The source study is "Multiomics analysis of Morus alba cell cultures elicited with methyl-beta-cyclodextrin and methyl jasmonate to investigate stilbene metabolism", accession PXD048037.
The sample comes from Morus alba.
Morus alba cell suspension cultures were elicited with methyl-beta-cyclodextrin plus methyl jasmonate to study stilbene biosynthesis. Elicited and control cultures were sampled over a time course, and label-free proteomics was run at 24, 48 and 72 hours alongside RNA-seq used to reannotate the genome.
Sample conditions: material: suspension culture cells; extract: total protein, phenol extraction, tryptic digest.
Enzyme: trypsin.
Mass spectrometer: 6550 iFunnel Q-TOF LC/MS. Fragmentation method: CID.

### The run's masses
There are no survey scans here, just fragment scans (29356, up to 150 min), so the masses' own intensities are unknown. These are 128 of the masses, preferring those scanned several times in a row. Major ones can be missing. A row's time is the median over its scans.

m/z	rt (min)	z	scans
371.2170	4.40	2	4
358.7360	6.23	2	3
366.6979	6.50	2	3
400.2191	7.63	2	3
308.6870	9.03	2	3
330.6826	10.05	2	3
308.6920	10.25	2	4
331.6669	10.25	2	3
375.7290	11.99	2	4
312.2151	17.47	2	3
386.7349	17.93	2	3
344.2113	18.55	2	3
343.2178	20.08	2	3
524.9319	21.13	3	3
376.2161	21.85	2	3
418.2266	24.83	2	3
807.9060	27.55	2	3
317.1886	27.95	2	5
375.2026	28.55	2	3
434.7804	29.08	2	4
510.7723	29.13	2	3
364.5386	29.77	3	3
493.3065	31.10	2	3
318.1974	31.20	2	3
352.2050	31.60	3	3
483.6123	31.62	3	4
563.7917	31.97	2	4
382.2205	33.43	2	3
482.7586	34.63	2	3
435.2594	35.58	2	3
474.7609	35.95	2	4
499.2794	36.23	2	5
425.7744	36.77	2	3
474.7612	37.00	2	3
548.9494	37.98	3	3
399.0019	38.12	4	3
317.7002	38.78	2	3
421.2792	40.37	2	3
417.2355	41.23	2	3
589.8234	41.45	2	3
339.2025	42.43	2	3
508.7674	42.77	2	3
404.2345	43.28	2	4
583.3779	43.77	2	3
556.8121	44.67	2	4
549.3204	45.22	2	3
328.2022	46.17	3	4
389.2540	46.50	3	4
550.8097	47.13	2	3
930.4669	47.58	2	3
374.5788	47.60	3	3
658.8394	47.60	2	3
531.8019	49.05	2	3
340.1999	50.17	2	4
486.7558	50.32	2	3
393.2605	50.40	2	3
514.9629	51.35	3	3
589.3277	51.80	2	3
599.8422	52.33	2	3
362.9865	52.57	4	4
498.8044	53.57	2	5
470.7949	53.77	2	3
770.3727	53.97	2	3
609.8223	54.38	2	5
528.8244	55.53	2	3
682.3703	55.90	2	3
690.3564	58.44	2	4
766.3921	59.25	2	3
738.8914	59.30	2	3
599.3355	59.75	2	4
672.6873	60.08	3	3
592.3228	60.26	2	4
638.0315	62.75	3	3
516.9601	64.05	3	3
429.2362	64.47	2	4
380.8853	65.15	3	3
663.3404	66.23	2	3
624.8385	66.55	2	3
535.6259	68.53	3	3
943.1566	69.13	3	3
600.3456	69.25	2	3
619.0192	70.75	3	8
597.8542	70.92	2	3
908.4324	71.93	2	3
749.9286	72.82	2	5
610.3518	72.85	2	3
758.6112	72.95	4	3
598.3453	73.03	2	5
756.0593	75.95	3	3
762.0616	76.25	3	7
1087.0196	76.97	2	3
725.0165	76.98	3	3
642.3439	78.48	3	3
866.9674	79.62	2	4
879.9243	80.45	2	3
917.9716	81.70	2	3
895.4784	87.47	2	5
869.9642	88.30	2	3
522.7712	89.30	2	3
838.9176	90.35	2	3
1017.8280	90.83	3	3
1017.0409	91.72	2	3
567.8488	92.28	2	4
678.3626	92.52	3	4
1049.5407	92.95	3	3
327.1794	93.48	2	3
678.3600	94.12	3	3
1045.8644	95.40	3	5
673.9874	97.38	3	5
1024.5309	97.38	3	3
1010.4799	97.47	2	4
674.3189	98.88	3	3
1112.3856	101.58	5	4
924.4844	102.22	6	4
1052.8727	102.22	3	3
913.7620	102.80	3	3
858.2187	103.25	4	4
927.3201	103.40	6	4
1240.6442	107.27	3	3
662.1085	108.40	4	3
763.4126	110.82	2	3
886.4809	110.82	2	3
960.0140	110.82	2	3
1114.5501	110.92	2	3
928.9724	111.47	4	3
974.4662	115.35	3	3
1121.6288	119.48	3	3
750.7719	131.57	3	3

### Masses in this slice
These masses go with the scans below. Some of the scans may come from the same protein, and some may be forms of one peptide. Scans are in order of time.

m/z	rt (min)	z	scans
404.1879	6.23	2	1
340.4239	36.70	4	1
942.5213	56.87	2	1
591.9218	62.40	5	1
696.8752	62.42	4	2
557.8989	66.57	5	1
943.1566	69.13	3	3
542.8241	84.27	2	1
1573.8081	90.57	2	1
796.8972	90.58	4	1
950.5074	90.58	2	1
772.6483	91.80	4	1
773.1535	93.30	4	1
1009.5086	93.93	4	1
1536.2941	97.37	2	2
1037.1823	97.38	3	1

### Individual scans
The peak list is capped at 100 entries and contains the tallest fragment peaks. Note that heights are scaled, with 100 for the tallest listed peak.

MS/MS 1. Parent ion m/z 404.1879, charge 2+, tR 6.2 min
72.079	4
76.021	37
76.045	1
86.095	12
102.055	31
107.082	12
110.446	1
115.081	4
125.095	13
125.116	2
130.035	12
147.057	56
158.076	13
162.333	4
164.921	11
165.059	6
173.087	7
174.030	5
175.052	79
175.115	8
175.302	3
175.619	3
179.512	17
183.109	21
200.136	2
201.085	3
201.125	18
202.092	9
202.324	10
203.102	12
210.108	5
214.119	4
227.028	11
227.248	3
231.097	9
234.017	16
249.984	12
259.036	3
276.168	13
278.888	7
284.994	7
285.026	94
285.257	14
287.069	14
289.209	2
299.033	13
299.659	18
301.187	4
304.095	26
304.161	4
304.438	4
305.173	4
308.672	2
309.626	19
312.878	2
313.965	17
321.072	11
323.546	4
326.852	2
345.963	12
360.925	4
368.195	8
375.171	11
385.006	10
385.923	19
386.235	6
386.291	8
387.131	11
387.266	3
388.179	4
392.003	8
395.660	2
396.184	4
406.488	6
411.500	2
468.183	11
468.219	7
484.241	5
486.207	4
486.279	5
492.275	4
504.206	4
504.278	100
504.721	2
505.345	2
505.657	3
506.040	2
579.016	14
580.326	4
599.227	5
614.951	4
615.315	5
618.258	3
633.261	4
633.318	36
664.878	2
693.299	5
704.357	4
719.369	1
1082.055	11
Leading candidate: CAEVTER (0.95)
Peak annotations: 72.08 immonium V, 76.02 a1, 102.06 immonium E, 147.06 a2, 175.05 b2, 304.10 b3, 304.16 y2, 388.18 y3-NH3, 486.21 b5-H2O, 504.21 b5, 504.28 y4, 615.32 y5-H2O, 633.26 b6, 633.32 y5, 704.36 y6

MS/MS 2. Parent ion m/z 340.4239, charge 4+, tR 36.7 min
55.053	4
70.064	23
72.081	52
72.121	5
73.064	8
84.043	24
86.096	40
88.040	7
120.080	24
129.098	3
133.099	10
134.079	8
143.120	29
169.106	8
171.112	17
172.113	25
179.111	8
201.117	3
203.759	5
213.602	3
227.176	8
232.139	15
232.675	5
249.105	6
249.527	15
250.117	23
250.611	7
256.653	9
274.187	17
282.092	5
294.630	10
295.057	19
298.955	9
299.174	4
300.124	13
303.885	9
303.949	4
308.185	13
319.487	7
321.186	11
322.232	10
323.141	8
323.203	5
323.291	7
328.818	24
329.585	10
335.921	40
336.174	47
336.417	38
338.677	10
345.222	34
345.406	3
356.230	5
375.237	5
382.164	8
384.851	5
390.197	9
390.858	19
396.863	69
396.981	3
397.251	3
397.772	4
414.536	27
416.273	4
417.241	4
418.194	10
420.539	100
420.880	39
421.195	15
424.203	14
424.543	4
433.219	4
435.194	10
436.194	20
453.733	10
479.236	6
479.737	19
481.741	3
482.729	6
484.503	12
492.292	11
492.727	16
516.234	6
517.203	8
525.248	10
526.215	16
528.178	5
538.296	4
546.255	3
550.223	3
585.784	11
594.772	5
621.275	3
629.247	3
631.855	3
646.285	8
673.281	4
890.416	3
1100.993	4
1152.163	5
Leading candidate: VAPEVIAEHTVR with a calcium ion in place of two protons (+37.947 Da); the site is not settled (0.90)
Peak annotations: 70.06 immonium P, 72.08 immonium V, 84.04 immonium E-H2O, 86.10 immonium L/I, 143.12 a2, 171.11 b2, 256.65 y4++, 274.19 y2, 335.92 precursor-H2O++++, 336.17 precursor-H2O++++ M+1, 375.24 y3, 396.86 y10+++, 420.54 y11+++, 481.74 y8++, 492.73 b9++, 546.26 y9++, 585.78 y10-H2O++

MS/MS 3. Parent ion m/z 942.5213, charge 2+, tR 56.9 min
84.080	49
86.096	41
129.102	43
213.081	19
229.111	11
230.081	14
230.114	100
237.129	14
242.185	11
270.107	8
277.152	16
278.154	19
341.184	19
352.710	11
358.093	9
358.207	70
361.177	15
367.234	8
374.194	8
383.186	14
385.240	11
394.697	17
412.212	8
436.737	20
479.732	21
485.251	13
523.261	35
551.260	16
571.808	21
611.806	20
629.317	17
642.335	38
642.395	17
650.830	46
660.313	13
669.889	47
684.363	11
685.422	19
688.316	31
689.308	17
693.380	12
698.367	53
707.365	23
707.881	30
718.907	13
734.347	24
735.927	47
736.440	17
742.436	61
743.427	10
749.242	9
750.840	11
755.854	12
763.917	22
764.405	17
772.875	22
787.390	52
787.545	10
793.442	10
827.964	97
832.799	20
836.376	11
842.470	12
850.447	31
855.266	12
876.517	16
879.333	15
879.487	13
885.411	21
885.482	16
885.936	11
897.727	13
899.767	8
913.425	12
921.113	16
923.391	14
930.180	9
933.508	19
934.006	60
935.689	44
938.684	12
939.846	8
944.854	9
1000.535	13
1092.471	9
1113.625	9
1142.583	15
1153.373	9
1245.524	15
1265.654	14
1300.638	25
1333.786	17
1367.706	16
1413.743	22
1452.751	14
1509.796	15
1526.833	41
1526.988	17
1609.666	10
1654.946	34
Leading candidate: ALNDHHVLLEGTLLKPN (0.99)
Peak annotations: 84.08 immonium K-NH3, 86.10 immonium L/I, 230.11 y2, 242.19 internal LK, 341.18 y3-NH3, 358.21 y3, 374.19 internal HHV, 523.26 a5, 551.26 b5, 571.81 b10++, 642.34 b12-NH3++, 650.83 b12++, 685.42 y6, 688.32 b6, 698.37 b13-H2O++, 707.37 b13++, 735.93 y13++, 742.44 y7, 763.92 b14++, 787.39 b7, 793.44 y14++, 827.96 b15++, 850.45 y15++, 933.51 precursor-H2O++, 934.01 precursor-NH3++, 1142.58 b10, 1333.79 y12, 1413.74 b13, 1509.80 b14-NH3, 1526.83 b14, 1654.95 b15

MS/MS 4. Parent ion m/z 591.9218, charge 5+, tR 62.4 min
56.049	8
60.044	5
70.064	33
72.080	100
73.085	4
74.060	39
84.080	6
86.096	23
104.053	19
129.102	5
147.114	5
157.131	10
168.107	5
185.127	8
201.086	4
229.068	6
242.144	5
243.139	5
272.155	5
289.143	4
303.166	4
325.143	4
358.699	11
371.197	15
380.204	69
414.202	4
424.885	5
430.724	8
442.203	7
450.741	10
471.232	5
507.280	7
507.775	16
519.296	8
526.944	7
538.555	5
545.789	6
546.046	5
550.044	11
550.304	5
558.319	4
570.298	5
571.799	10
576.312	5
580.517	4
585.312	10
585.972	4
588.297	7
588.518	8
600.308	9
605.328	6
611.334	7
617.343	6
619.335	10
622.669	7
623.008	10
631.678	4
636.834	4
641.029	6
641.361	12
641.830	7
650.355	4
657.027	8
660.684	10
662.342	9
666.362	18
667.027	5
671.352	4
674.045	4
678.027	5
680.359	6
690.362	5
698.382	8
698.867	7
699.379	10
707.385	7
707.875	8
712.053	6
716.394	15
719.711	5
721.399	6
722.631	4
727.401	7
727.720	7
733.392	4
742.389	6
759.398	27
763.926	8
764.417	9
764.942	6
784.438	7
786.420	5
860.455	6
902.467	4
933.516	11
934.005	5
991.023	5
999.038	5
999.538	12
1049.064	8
Leading candidate: ALNDHHVLLEGTLLKPNMVTPGSEAK(carb)K (0.70); else ALNDHHVLLEGTLLKPNMVTPGSEAKK(carb) (0.15)
Peak annotations, taking the likeliest candidate: 60.04 immonium S, 70.06 immonium P, 72.08 immonium V, 73.09 immonium V M+1, 74.06 y1++, 84.08 immonium K-NH3, 86.10 immonium L/I, 104.05 immonium M, 129.10 y1-H2O, 147.11 y1, 157.13 a2, 185.13 b2, 201.09 internal EA, 303.17 y5++, 371.20 y7-H2O++, 380.20 y7++, 414.20 b4, 430.72 y8++, 450.74 b8++, 507.28 b9++, 545.79 y10++, 571.80 b10++, 588.30 y5-NH3, 588.52 precursor-NH3^5, 600.31 b11++, 605.33 y5, 622.67 b17+++, 623.01 b17+++ M+1, 641.83 b12-H2O++, 662.34 y6, 666.36 b18+++, 698.38 b13-H2O++, 698.87 b13-NH3++, 699.38 b19+++, 707.39 b13++, 759.40 y7, 763.93 b14++, 784.44 b22+++, 860.46 y8, 933.52 b17++, 999.04 b18++

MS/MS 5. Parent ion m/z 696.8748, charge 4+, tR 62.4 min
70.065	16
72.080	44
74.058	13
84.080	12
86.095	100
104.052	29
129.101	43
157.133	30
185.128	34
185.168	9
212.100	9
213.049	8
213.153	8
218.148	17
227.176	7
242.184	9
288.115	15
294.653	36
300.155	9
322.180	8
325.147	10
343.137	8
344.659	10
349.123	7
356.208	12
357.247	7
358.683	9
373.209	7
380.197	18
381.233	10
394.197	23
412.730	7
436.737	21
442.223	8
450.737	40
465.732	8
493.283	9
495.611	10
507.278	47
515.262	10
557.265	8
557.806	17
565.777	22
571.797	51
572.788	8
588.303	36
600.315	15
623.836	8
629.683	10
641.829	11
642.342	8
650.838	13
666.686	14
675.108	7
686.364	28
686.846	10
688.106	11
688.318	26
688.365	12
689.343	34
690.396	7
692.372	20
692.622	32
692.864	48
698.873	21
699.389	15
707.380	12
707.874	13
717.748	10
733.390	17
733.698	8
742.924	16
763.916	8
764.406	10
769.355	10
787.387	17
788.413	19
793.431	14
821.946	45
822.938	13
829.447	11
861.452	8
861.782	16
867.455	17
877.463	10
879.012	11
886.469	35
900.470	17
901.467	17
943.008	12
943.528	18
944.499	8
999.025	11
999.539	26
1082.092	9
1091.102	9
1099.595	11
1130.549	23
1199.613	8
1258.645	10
Compared with scan 3, this peptide measures about 900.44 Da heavier. The peaks in common include scan 3's b6, b7, b10++, b12++, b13++ and b14++. Moved by the same mass: that scan's y2 to 1130.55 (y11 here), y3 to 1258.65 (y12 here).
Leading candidate: ALNDHHVLLEGTLLKPNMVTPGSEAK (0.99)
Peak annotations: 70.07 immonium P, 72.08 immonium V, 84.08 immonium K-NH3, 86.10 immonium L/I, 104.05 immonium M, 129.10 y1-H2O, 157.13 a2, 185.13 b2, 218.15 y2, 227.18 internal LL, 242.18 internal LK, 294.65 y6++, 300.16 internal LEG, 344.66 b6++, 394.20 b7++, 442.22 b8-NH3++, 450.74 b8++, 495.61 y14+++, 507.28 b9++, 557.27 y11-NH3++, 565.78 y11++, 571.80 b10++, 588.30 y6, 600.32 b11++, 641.83 b12-H2O++, 650.84 b12++, 686.36 y13++, 688.32 b6, 689.34 y7, 692.37 precursor-H2O++++, 692.62 precursor-NH3++++, 698.87 b13-NH3++, 699.39 b19+++, 707.38 b13++, 742.92 y14++, 763.92 b14++, 787.39 b7, 788.41 y8, 793.43 y15++, 821.95 y16++, 829.45 y23+++, 867.46 y24+++, 877.46 y17-H2O++, 886.47 y17++, 900.47 b8, 901.47 b8 M+1, 943.01 y18++, 999.03 b18++, 999.54 y19++, 1130.55 y11, 1199.61 b11, 1258.65 y12

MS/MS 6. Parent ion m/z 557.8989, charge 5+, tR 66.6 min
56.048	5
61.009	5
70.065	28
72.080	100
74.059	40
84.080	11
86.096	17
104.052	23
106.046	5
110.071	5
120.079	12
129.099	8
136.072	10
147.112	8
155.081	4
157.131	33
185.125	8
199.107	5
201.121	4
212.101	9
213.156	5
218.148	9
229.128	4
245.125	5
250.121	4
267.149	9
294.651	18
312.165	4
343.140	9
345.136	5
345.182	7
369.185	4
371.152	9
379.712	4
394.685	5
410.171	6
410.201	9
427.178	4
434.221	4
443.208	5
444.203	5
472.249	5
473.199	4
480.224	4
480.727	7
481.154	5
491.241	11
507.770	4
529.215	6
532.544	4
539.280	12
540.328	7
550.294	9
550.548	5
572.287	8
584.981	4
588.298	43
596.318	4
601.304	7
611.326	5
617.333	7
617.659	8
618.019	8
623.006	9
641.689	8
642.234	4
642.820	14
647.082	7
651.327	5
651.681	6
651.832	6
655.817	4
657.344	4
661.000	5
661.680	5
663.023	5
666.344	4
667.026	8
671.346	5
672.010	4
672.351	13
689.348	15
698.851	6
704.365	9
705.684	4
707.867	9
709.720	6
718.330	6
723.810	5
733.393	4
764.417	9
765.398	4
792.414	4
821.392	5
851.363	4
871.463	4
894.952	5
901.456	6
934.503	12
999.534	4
Relative to scan 5, this peptide measures about 0.99 Da heavier. Shared peaks include that scan's b2, y2, y6, y6++ and y7. Moved by the same mass, divided by the ion's charge: that scan's b7++ to 394.69, b8 to 901.46, b9++ to 507.77, b10++ to 572.29, b12++ to 651.33.
Leading candidate: ALN(deam)DHHVLLEGTLLKPNMVTPGSEAK (0.90)
Peak annotations: 70.07 immonium P, 72.08 immonium V, 74.06 y1++, 84.08 immonium K-NH3, 86.10 immonium L/I, 104.05 immonium M, 110.07 immonium H, 147.11 y1, 155.08 internal PG, 157.13 a2, 185.13 b2, 199.11 internal TP, 201.12 y2-NH3, 212.10 internal PN, 218.15 y2, 294.65 y6++, 343.14 internal PNM, 345.18 y7++, 371.15 internal PGSE, 394.69 b7++, 434.22 y4, 472.25 b13+++, 491.24 y5, 507.77 b9++, 572.29 b10++, 584.98 b16+++, 588.30 y6, 623.01 b17+++, 642.82 b12-NH3++, 651.33 b12++, 651.83 b12++ M+1, 671.35 y7-H2O, 689.35 y7, 707.87 b13++, 733.39 b20+++, 764.42 b14++, 901.46 b8, 934.50 y18-NH3++, 999.53 b18++

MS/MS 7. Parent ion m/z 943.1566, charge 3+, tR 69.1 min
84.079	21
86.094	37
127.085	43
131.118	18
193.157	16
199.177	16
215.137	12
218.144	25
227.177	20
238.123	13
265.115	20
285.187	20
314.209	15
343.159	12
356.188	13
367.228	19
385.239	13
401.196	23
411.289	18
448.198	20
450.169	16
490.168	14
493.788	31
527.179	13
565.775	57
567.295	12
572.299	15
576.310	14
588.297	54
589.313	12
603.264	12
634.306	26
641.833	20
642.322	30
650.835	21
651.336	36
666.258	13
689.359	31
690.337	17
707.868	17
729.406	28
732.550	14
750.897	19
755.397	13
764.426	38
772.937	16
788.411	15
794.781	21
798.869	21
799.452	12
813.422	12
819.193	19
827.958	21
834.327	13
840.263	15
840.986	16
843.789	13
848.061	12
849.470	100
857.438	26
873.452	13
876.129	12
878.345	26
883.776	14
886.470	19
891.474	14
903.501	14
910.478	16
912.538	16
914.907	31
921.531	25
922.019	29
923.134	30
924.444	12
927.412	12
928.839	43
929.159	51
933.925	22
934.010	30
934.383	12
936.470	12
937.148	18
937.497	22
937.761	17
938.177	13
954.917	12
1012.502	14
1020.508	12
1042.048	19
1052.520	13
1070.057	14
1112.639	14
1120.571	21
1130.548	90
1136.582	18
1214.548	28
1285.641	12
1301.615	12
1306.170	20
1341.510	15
Leading candidate: no reliable match

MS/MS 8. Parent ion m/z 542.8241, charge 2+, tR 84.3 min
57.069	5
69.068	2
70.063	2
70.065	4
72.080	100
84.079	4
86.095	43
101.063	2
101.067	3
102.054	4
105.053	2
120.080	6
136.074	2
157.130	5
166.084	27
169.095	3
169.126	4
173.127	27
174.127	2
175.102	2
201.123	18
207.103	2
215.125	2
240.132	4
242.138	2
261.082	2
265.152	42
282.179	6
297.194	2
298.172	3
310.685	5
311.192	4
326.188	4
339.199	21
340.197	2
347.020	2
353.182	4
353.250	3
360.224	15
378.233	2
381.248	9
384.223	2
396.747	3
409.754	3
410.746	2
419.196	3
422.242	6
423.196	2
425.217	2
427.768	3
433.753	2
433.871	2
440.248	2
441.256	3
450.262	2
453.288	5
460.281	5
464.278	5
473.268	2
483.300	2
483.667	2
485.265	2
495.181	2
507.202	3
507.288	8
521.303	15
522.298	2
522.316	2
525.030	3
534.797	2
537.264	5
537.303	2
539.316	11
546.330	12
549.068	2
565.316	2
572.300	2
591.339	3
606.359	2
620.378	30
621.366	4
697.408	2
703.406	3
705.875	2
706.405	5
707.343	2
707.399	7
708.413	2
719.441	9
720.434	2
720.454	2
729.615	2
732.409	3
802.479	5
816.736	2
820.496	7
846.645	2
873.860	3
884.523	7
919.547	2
Leading candidate: TVPAAVPAIVF (0.99)
Peak annotations: 70.07 immonium P, 72.08 immonium V, 86.10 immonium L/I, 120.08 immonium F, 166.08 y1, 169.10 internal PA, 173.13 a2, 201.12 b2, 240.13 internal PAA, 265.15 y2, 282.18 internal PAI, 298.17 b3, 339.20 internal VPAA, 360.22 y3-H2O, 378.23 y3, 381.25 internal VPAI, 422.24 b5-H2O, 440.25 b5, 507.29 internal PAAVPA, 521.30 b6-H2O, 539.32 b6, 546.33 y5, 707.40 b8, 802.48 b9-H2O, 820.50 b9, 884.52 y9, 919.55 b10

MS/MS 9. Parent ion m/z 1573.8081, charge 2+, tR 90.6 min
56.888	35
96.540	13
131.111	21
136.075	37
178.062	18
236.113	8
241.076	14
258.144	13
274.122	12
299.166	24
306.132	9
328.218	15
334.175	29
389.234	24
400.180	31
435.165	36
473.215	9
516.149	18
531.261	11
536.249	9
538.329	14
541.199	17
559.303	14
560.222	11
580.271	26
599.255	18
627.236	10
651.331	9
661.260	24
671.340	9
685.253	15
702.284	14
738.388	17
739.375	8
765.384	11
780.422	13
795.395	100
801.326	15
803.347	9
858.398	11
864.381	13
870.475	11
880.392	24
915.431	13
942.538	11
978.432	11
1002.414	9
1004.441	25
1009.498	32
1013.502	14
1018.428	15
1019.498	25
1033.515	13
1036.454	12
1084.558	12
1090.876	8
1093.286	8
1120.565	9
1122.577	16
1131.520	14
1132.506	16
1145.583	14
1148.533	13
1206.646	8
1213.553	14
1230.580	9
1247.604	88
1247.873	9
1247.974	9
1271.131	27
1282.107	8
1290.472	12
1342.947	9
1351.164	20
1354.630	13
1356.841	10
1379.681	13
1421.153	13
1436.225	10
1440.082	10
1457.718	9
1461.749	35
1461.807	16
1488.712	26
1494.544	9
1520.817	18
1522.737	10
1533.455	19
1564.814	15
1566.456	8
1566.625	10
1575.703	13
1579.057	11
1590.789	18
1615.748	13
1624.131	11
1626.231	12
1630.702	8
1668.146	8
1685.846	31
Leading candidate: YAVIC(cam)QENGLVPIVEPEILVDGPHDIEK (0.99)
Peak annotations: 136.08 immonium Y, 258.14 y2-H2O, 334.18 b3, 389.23 y3, 795.40 y7, 864.38 b7, 978.43 b8, 1009.50 y9, 1018.43 b9-NH3, 1122.58 y10, 1131.52 b10-NH3, 1148.53 b10, 1206.65 y22++, 1230.58 b11-NH3, 1247.60 b11, 1379.68 b25++, 1436.23 b26++, 1457.72 b13, 1461.75 y13, 1564.81 precursor-H2O++, 1590.79 y14, 1685.85 b15

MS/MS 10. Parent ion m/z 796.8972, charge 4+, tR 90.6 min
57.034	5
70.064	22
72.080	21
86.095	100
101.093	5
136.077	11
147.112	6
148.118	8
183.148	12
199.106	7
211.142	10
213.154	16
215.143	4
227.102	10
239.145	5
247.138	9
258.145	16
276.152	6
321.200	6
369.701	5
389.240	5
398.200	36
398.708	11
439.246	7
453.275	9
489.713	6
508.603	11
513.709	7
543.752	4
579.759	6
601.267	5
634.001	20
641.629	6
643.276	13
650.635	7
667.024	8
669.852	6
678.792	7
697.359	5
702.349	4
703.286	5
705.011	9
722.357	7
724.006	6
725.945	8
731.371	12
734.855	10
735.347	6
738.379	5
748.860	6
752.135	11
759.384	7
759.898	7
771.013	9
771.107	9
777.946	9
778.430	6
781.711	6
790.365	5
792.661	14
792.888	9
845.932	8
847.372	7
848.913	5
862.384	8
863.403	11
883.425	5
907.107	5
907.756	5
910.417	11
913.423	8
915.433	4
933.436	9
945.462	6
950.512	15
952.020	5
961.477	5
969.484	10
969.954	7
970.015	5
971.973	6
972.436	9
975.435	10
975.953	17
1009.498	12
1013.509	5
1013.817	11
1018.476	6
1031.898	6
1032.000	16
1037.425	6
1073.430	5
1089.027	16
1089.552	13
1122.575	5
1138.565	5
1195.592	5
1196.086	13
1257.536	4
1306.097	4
Leading candidate: YAVIC(cam)QENGLVPIVEPEILVDGPHDIEK, carrying a potassium ion in place of a proton (+37.956 Da) at an undetermined site (0.40)
Peak annotations: 70.06 immonium P, 72.08 immonium V, 86.10 immonium L/I, 136.08 immonium Y, 147.11 y1, 258.15 y2-H2O, 276.15 y2, 389.24 y3, 398.20 y7++, 634.00 y17+++, 667.02 y18+++, 731.37 y13++, 735.35 b6, 738.38 y6, 910.42 y8, 913.42 y24+++, 950.51 y17++, 1009.50 y9, 1073.43 b9, 1122.58 y10

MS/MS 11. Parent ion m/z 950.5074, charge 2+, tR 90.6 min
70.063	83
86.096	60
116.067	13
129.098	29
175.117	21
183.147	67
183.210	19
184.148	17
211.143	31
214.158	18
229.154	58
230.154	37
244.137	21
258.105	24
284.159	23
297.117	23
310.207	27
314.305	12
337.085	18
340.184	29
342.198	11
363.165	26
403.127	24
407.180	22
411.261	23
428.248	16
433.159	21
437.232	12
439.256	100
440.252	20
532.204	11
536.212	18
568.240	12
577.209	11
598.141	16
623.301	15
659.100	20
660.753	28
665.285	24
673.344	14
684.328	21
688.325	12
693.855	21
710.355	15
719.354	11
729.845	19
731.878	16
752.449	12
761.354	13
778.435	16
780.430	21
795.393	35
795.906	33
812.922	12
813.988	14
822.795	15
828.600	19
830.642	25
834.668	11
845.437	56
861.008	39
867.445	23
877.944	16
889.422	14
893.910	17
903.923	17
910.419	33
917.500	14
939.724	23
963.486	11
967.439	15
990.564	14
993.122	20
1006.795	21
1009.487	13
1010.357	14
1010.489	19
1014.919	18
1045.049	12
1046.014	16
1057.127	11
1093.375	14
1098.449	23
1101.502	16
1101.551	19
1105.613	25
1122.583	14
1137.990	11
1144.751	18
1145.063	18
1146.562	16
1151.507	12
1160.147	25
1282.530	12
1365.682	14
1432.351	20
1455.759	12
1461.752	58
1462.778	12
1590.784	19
Against scan 9, this peptide measures about 1246.60 Da lighter. Recurring here: scan 9's y7, y9, y10, y13 and y14. Moved by the same mass, divided by the ion's charge: scan 9's b15 to 439.26 (b4 here), b26++ to 812.92 (b15++ here).
Leading candidate: PIVEPEILVDGPHDIEK (0.99)
Peak annotations: 70.06 immonium P, 86.10 immonium L/I, 183.15 a2, 211.14 b2, 310.21 b3, 340.18 internal PEI, 342.20 internal IVE, 411.26 a4, 439.26 b4, 778.44 b7, 795.39 y7, 795.91 y14++, 812.92 b15++, 845.44 y15++, 910.42 y8, 1009.49 y9, 1105.61 b10, 1122.58 y10, 1461.75 y13, 1590.78 y14

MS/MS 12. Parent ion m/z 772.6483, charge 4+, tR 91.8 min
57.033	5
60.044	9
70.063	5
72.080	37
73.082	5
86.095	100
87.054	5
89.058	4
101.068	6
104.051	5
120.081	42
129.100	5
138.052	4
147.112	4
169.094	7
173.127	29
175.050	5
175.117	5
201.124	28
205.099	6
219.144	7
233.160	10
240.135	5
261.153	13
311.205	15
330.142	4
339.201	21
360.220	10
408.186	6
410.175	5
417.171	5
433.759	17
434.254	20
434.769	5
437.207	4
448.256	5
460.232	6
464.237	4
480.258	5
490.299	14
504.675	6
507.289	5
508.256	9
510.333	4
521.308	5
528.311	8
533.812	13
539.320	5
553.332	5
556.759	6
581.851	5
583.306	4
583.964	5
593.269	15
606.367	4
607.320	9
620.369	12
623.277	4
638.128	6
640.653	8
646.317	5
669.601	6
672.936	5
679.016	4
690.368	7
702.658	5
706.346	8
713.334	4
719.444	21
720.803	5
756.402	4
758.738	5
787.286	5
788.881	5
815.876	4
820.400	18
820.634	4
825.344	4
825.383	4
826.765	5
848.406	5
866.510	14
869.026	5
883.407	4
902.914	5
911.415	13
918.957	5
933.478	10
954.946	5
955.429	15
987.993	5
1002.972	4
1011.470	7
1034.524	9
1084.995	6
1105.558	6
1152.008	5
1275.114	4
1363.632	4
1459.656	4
Leading candidate: TVPAAVPAIVFLSGGQSEEEATLNLNAM(ox)NK (0.99)
Peak annotations: 60.04 immonium S, 70.06 immonium P, 72.08 immonium V, 73.08 immonium V M+1, 86.10 immonium L/I, 87.05 immonium N, 104.05 immonium M, 120.08 immonium F, 129.10 y1-H2O, 147.11 y1, 169.09 internal PA, 173.13 a2, 201.12 b2, 240.14 internal PAA, 261.15 y2, 339.20 internal VPAA, 408.19 y3, 507.29 internal PAAVPA, 521.31 b6-H2O, 528.31 internal PAIVF, 539.32 b6, 593.27 y5, 706.35 y6, 820.40 y7, 902.91 y17-NH3++, 911.42 y17++, 933.48 y8, 954.95 y18++, 1002.97 y19-NH3++, 1011.47 y19++, 1034.52 y9, 1085.00 y20++, 1105.56 y10, 1275.11 y24++, 1363.63 y12

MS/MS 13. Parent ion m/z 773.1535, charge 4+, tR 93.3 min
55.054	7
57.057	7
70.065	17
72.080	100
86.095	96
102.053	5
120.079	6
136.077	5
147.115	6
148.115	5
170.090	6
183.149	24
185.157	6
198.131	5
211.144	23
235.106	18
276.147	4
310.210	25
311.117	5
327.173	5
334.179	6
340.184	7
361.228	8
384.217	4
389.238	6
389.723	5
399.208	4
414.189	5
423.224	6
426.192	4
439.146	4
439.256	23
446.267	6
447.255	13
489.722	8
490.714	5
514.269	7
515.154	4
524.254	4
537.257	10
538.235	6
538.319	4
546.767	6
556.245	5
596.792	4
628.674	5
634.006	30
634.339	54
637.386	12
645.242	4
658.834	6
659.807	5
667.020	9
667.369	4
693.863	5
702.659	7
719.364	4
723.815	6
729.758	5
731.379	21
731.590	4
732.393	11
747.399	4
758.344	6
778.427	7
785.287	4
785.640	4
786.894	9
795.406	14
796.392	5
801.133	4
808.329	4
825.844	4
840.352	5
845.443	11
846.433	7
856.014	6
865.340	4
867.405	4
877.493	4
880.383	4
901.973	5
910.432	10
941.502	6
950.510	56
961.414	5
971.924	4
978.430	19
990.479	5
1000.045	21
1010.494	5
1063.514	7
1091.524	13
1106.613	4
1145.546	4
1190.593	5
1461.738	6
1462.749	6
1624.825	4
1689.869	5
Against scan 9, this peptide measures about 57.02 Da lighter. Shared peaks include scan 9's b3, y3, y7 and y13. Shifted by that mass: that scan's b10 to 1091.52, b11 to 1190.59.
Leading candidate: YAVICQENGLVPIVEPEILVDGPHDIEK (0.90)
Peak annotations: 70.07 immonium P, 72.08 immonium V, 86.10 immonium L/I, 136.08 immonium Y, 147.12 y1, 183.15 internal PI-CO, 211.14 internal PI, 235.11 b2, 310.21 internal LVP, 334.18 b3, 340.18 internal PEI, 389.24 y3, 439.26 internal PIVE, 447.26 b4, 634.01 y17+++, 634.34 y17+++ M+1, 667.02 y18+++, 667.37 internal PEILVD, 731.38 y13++, 786.89 y14-H2O++, 795.41 y7, 845.44 y15++, 901.97 y16++, 910.43 y8, 941.50 y17-H2O++, 950.51 y17++, 961.41 b9-NH3, 978.43 b9, 1000.05 y18++, 1091.52 b10, 1190.59 b11, 1461.74 y13, 1462.75 y13 M+1, 1689.87 y15

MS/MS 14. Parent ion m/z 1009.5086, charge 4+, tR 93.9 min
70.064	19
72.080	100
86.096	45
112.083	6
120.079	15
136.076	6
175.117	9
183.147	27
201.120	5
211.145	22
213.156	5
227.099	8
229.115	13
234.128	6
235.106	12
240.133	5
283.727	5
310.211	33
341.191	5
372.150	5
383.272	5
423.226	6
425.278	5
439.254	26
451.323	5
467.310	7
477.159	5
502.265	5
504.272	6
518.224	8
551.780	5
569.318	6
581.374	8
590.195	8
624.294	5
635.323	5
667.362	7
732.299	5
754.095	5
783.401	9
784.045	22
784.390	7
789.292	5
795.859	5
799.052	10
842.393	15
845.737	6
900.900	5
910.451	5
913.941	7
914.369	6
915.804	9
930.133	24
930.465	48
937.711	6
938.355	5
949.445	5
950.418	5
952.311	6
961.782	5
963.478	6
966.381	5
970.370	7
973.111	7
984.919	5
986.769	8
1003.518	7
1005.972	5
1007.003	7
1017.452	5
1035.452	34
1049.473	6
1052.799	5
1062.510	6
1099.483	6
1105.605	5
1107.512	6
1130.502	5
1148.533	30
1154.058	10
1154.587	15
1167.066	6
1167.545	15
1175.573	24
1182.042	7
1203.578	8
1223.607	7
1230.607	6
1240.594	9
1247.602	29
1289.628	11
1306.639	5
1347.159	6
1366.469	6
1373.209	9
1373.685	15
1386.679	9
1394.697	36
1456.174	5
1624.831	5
Leading candidate: YAVIC(cam)QENGLVPIVEPEILVDGPHDIEK(carb)C(cam)AEVTER (0.30)
Peak annotations: 70.06 immonium P, 72.08 immonium V, 86.10 immonium L/I, 136.08 immonium Y, 175.12 y1, 183.15 internal PI-CO, 211.15 internal PI, 229.12 internal VE, 235.11 b2, 310.21 internal LVP, 372.15 internal QEN, 439.25 internal PIVE, 504.27 y4, 667.36 internal PEILVD, 784.05 y20+++, 842.39 y14++, 930.13 y24+++, 930.47 y24+++ M+1, 949.45 y16++, 1005.97 y17++, 1017.45 b9-H2O, 1035.45 b9, 1062.51 y18++, 1130.50 b10-H2O, 1148.53 b10, 1167.07 y20-NH3++, 1175.57 y20++, 1230.61 b11-NH3, 1247.60 b11, 1289.63 y22++, 1394.70 y24++

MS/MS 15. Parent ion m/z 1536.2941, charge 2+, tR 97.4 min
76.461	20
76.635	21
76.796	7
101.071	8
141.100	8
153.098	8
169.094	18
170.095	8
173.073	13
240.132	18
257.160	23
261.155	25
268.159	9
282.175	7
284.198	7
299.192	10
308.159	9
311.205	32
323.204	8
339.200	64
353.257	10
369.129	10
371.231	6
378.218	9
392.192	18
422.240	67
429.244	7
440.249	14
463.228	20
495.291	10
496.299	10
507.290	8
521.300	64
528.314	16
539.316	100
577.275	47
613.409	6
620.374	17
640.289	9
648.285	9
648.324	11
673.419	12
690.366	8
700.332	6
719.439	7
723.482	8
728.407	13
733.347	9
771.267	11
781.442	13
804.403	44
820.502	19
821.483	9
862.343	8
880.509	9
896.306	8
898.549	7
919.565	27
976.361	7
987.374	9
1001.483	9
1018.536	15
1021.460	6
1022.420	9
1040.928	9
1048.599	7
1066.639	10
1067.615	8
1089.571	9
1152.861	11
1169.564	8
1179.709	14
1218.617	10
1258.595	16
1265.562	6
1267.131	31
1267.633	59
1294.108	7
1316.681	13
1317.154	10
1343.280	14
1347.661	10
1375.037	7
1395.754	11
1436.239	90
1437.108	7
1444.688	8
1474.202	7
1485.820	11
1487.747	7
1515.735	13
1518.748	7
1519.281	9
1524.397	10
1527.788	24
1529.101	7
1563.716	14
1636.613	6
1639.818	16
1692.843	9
Compared with scan 12, the neutral mass is about 15.99 Da lighter. Shared peaks include that scan's b6 and y2. Moved by the same mass: scan 12's y3 to 392.19, y5 to 577.28, y6 to 690.37, y7 to 804.40, y9 to 1018.54.
Leading candidate: TVPAAVPAIVFLSGGQSEEEATLNLNAMNK (0.99)
Peak annotations: 101.07 immonium Q, 240.13 internal PAA, 261.16 y2, 284.20 internal AIV, 339.20 internal VPAA, 392.19 y3, 422.24 b5-H2O, 440.25 b5, 463.23 y4, 507.29 internal PAAVPA, 521.30 b6-H2O, 539.32 b6, 577.28 y5, 690.37 y6, 804.40 y7, 820.50 b9, 919.57 b10, 1018.54 y9, 1048.60 b11-H2O, 1066.64 b11, 1089.57 y10, 1179.71 b12, 1218.62 y11, 1258.60 y24-NH3++, 1267.13 y24++, 1267.63 y24++ M+1, 1316.68 y25++, 1347.66 y12, 1436.24 y28++, 1527.79 precursor-NH3++, 1563.72 y14

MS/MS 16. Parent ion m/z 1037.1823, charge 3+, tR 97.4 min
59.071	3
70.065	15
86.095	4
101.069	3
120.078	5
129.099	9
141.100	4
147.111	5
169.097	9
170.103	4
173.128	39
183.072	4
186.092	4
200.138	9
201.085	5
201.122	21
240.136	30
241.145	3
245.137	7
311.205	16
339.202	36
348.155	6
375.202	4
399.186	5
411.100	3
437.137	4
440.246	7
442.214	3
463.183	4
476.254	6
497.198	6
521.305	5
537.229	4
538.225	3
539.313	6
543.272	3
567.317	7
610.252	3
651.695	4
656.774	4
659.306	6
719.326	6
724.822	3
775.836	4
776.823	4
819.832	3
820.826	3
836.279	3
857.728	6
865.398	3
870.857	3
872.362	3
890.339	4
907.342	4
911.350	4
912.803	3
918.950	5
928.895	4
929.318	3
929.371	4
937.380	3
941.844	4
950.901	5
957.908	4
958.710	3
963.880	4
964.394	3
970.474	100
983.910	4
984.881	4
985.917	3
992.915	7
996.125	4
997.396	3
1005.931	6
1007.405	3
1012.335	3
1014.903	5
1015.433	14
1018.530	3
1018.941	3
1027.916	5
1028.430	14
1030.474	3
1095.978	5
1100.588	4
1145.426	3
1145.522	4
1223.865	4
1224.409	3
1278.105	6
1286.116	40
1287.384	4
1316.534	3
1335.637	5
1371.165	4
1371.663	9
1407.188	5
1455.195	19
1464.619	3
Leading candidate: no confident match

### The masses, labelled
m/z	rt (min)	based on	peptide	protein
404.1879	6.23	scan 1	CAEVTER	Fructose-bisphosphate aldolase (W9R450)
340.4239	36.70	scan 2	VAPEVIAEHTVR with a calcium ion in place of two protons (+37.947 Da) (unlocalised)	Fructose-bisphosphate aldolase (W9R450)
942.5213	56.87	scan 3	ALNDHHVLLEGTLLKPN	Fructose-bisphosphate aldolase (W9R450)
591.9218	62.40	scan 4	ALNDHHVLLEGTLLKPNMVTPGSEAK(carb)K (site uncertain)	Fructose-bisphosphate aldolase (W9R450)
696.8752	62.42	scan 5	ALNDHHVLLEGTLLKPNMVTPGSEAK	Fructose-bisphosphate aldolase (W9R450)
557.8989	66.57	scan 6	ALN(deam)DHHVLLEGTLLKPNMVTPGSEAK	Fructose-bisphosphate aldolase (W9R450)
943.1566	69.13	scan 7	no label	-
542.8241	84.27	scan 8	TVPAAVPAIVF	Fructose-bisphosphate aldolase (W9R450)
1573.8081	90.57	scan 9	YAVIC(cam)QENGLVPIVEPEILVDGPHDIEK	Fructose-bisphosphate aldolase (W9R450)
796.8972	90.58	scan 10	YAVIC(cam)QENGLVPIVEPEILVDGPHDIEK with a potassium ion in place of a proton (+37.956 Da); the site is not settled (only a guess)	Fructose-bisphosphate aldolase (W9R450), if the peptide is right
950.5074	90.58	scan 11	PIVEPEILVDGPHDIEK	Fructose-bisphosphate aldolase (W9R450)
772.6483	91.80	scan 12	TVPAAVPAIVFLSGGQSEEEATLNLNAM(ox)NK	Fructose-bisphosphate aldolase (W9R450)
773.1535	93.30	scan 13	YAVICQENGLVPIVEPEILVDGPHDIEK	Fructose-bisphosphate aldolase (W9R450)
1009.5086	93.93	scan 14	YAVIC(cam)QENGLVPIVEPEILVDGPHDIEK(carb)C(cam)AEVTER (only a guess)	Fructose-bisphosphate aldolase (W9R450), if the peptide is right
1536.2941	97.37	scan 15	TVPAAVPAIVFLSGGQSEEEATLNLNAMNK	Fructose-bisphosphate aldolase (W9R450)
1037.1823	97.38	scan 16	no label	-

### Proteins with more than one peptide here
- Scans 1, 2, 3, 4, 5, 6, 8, 9, 11, 12, 13 and 15: 9 peptides of Fructose-bisphosphate aldolase (L484_013807, W9R450, Morus notabilis). These scans cover residues 169-203, 211-249 and 254-283 of its 358 residues. Scans 10 and 14 may belong here too.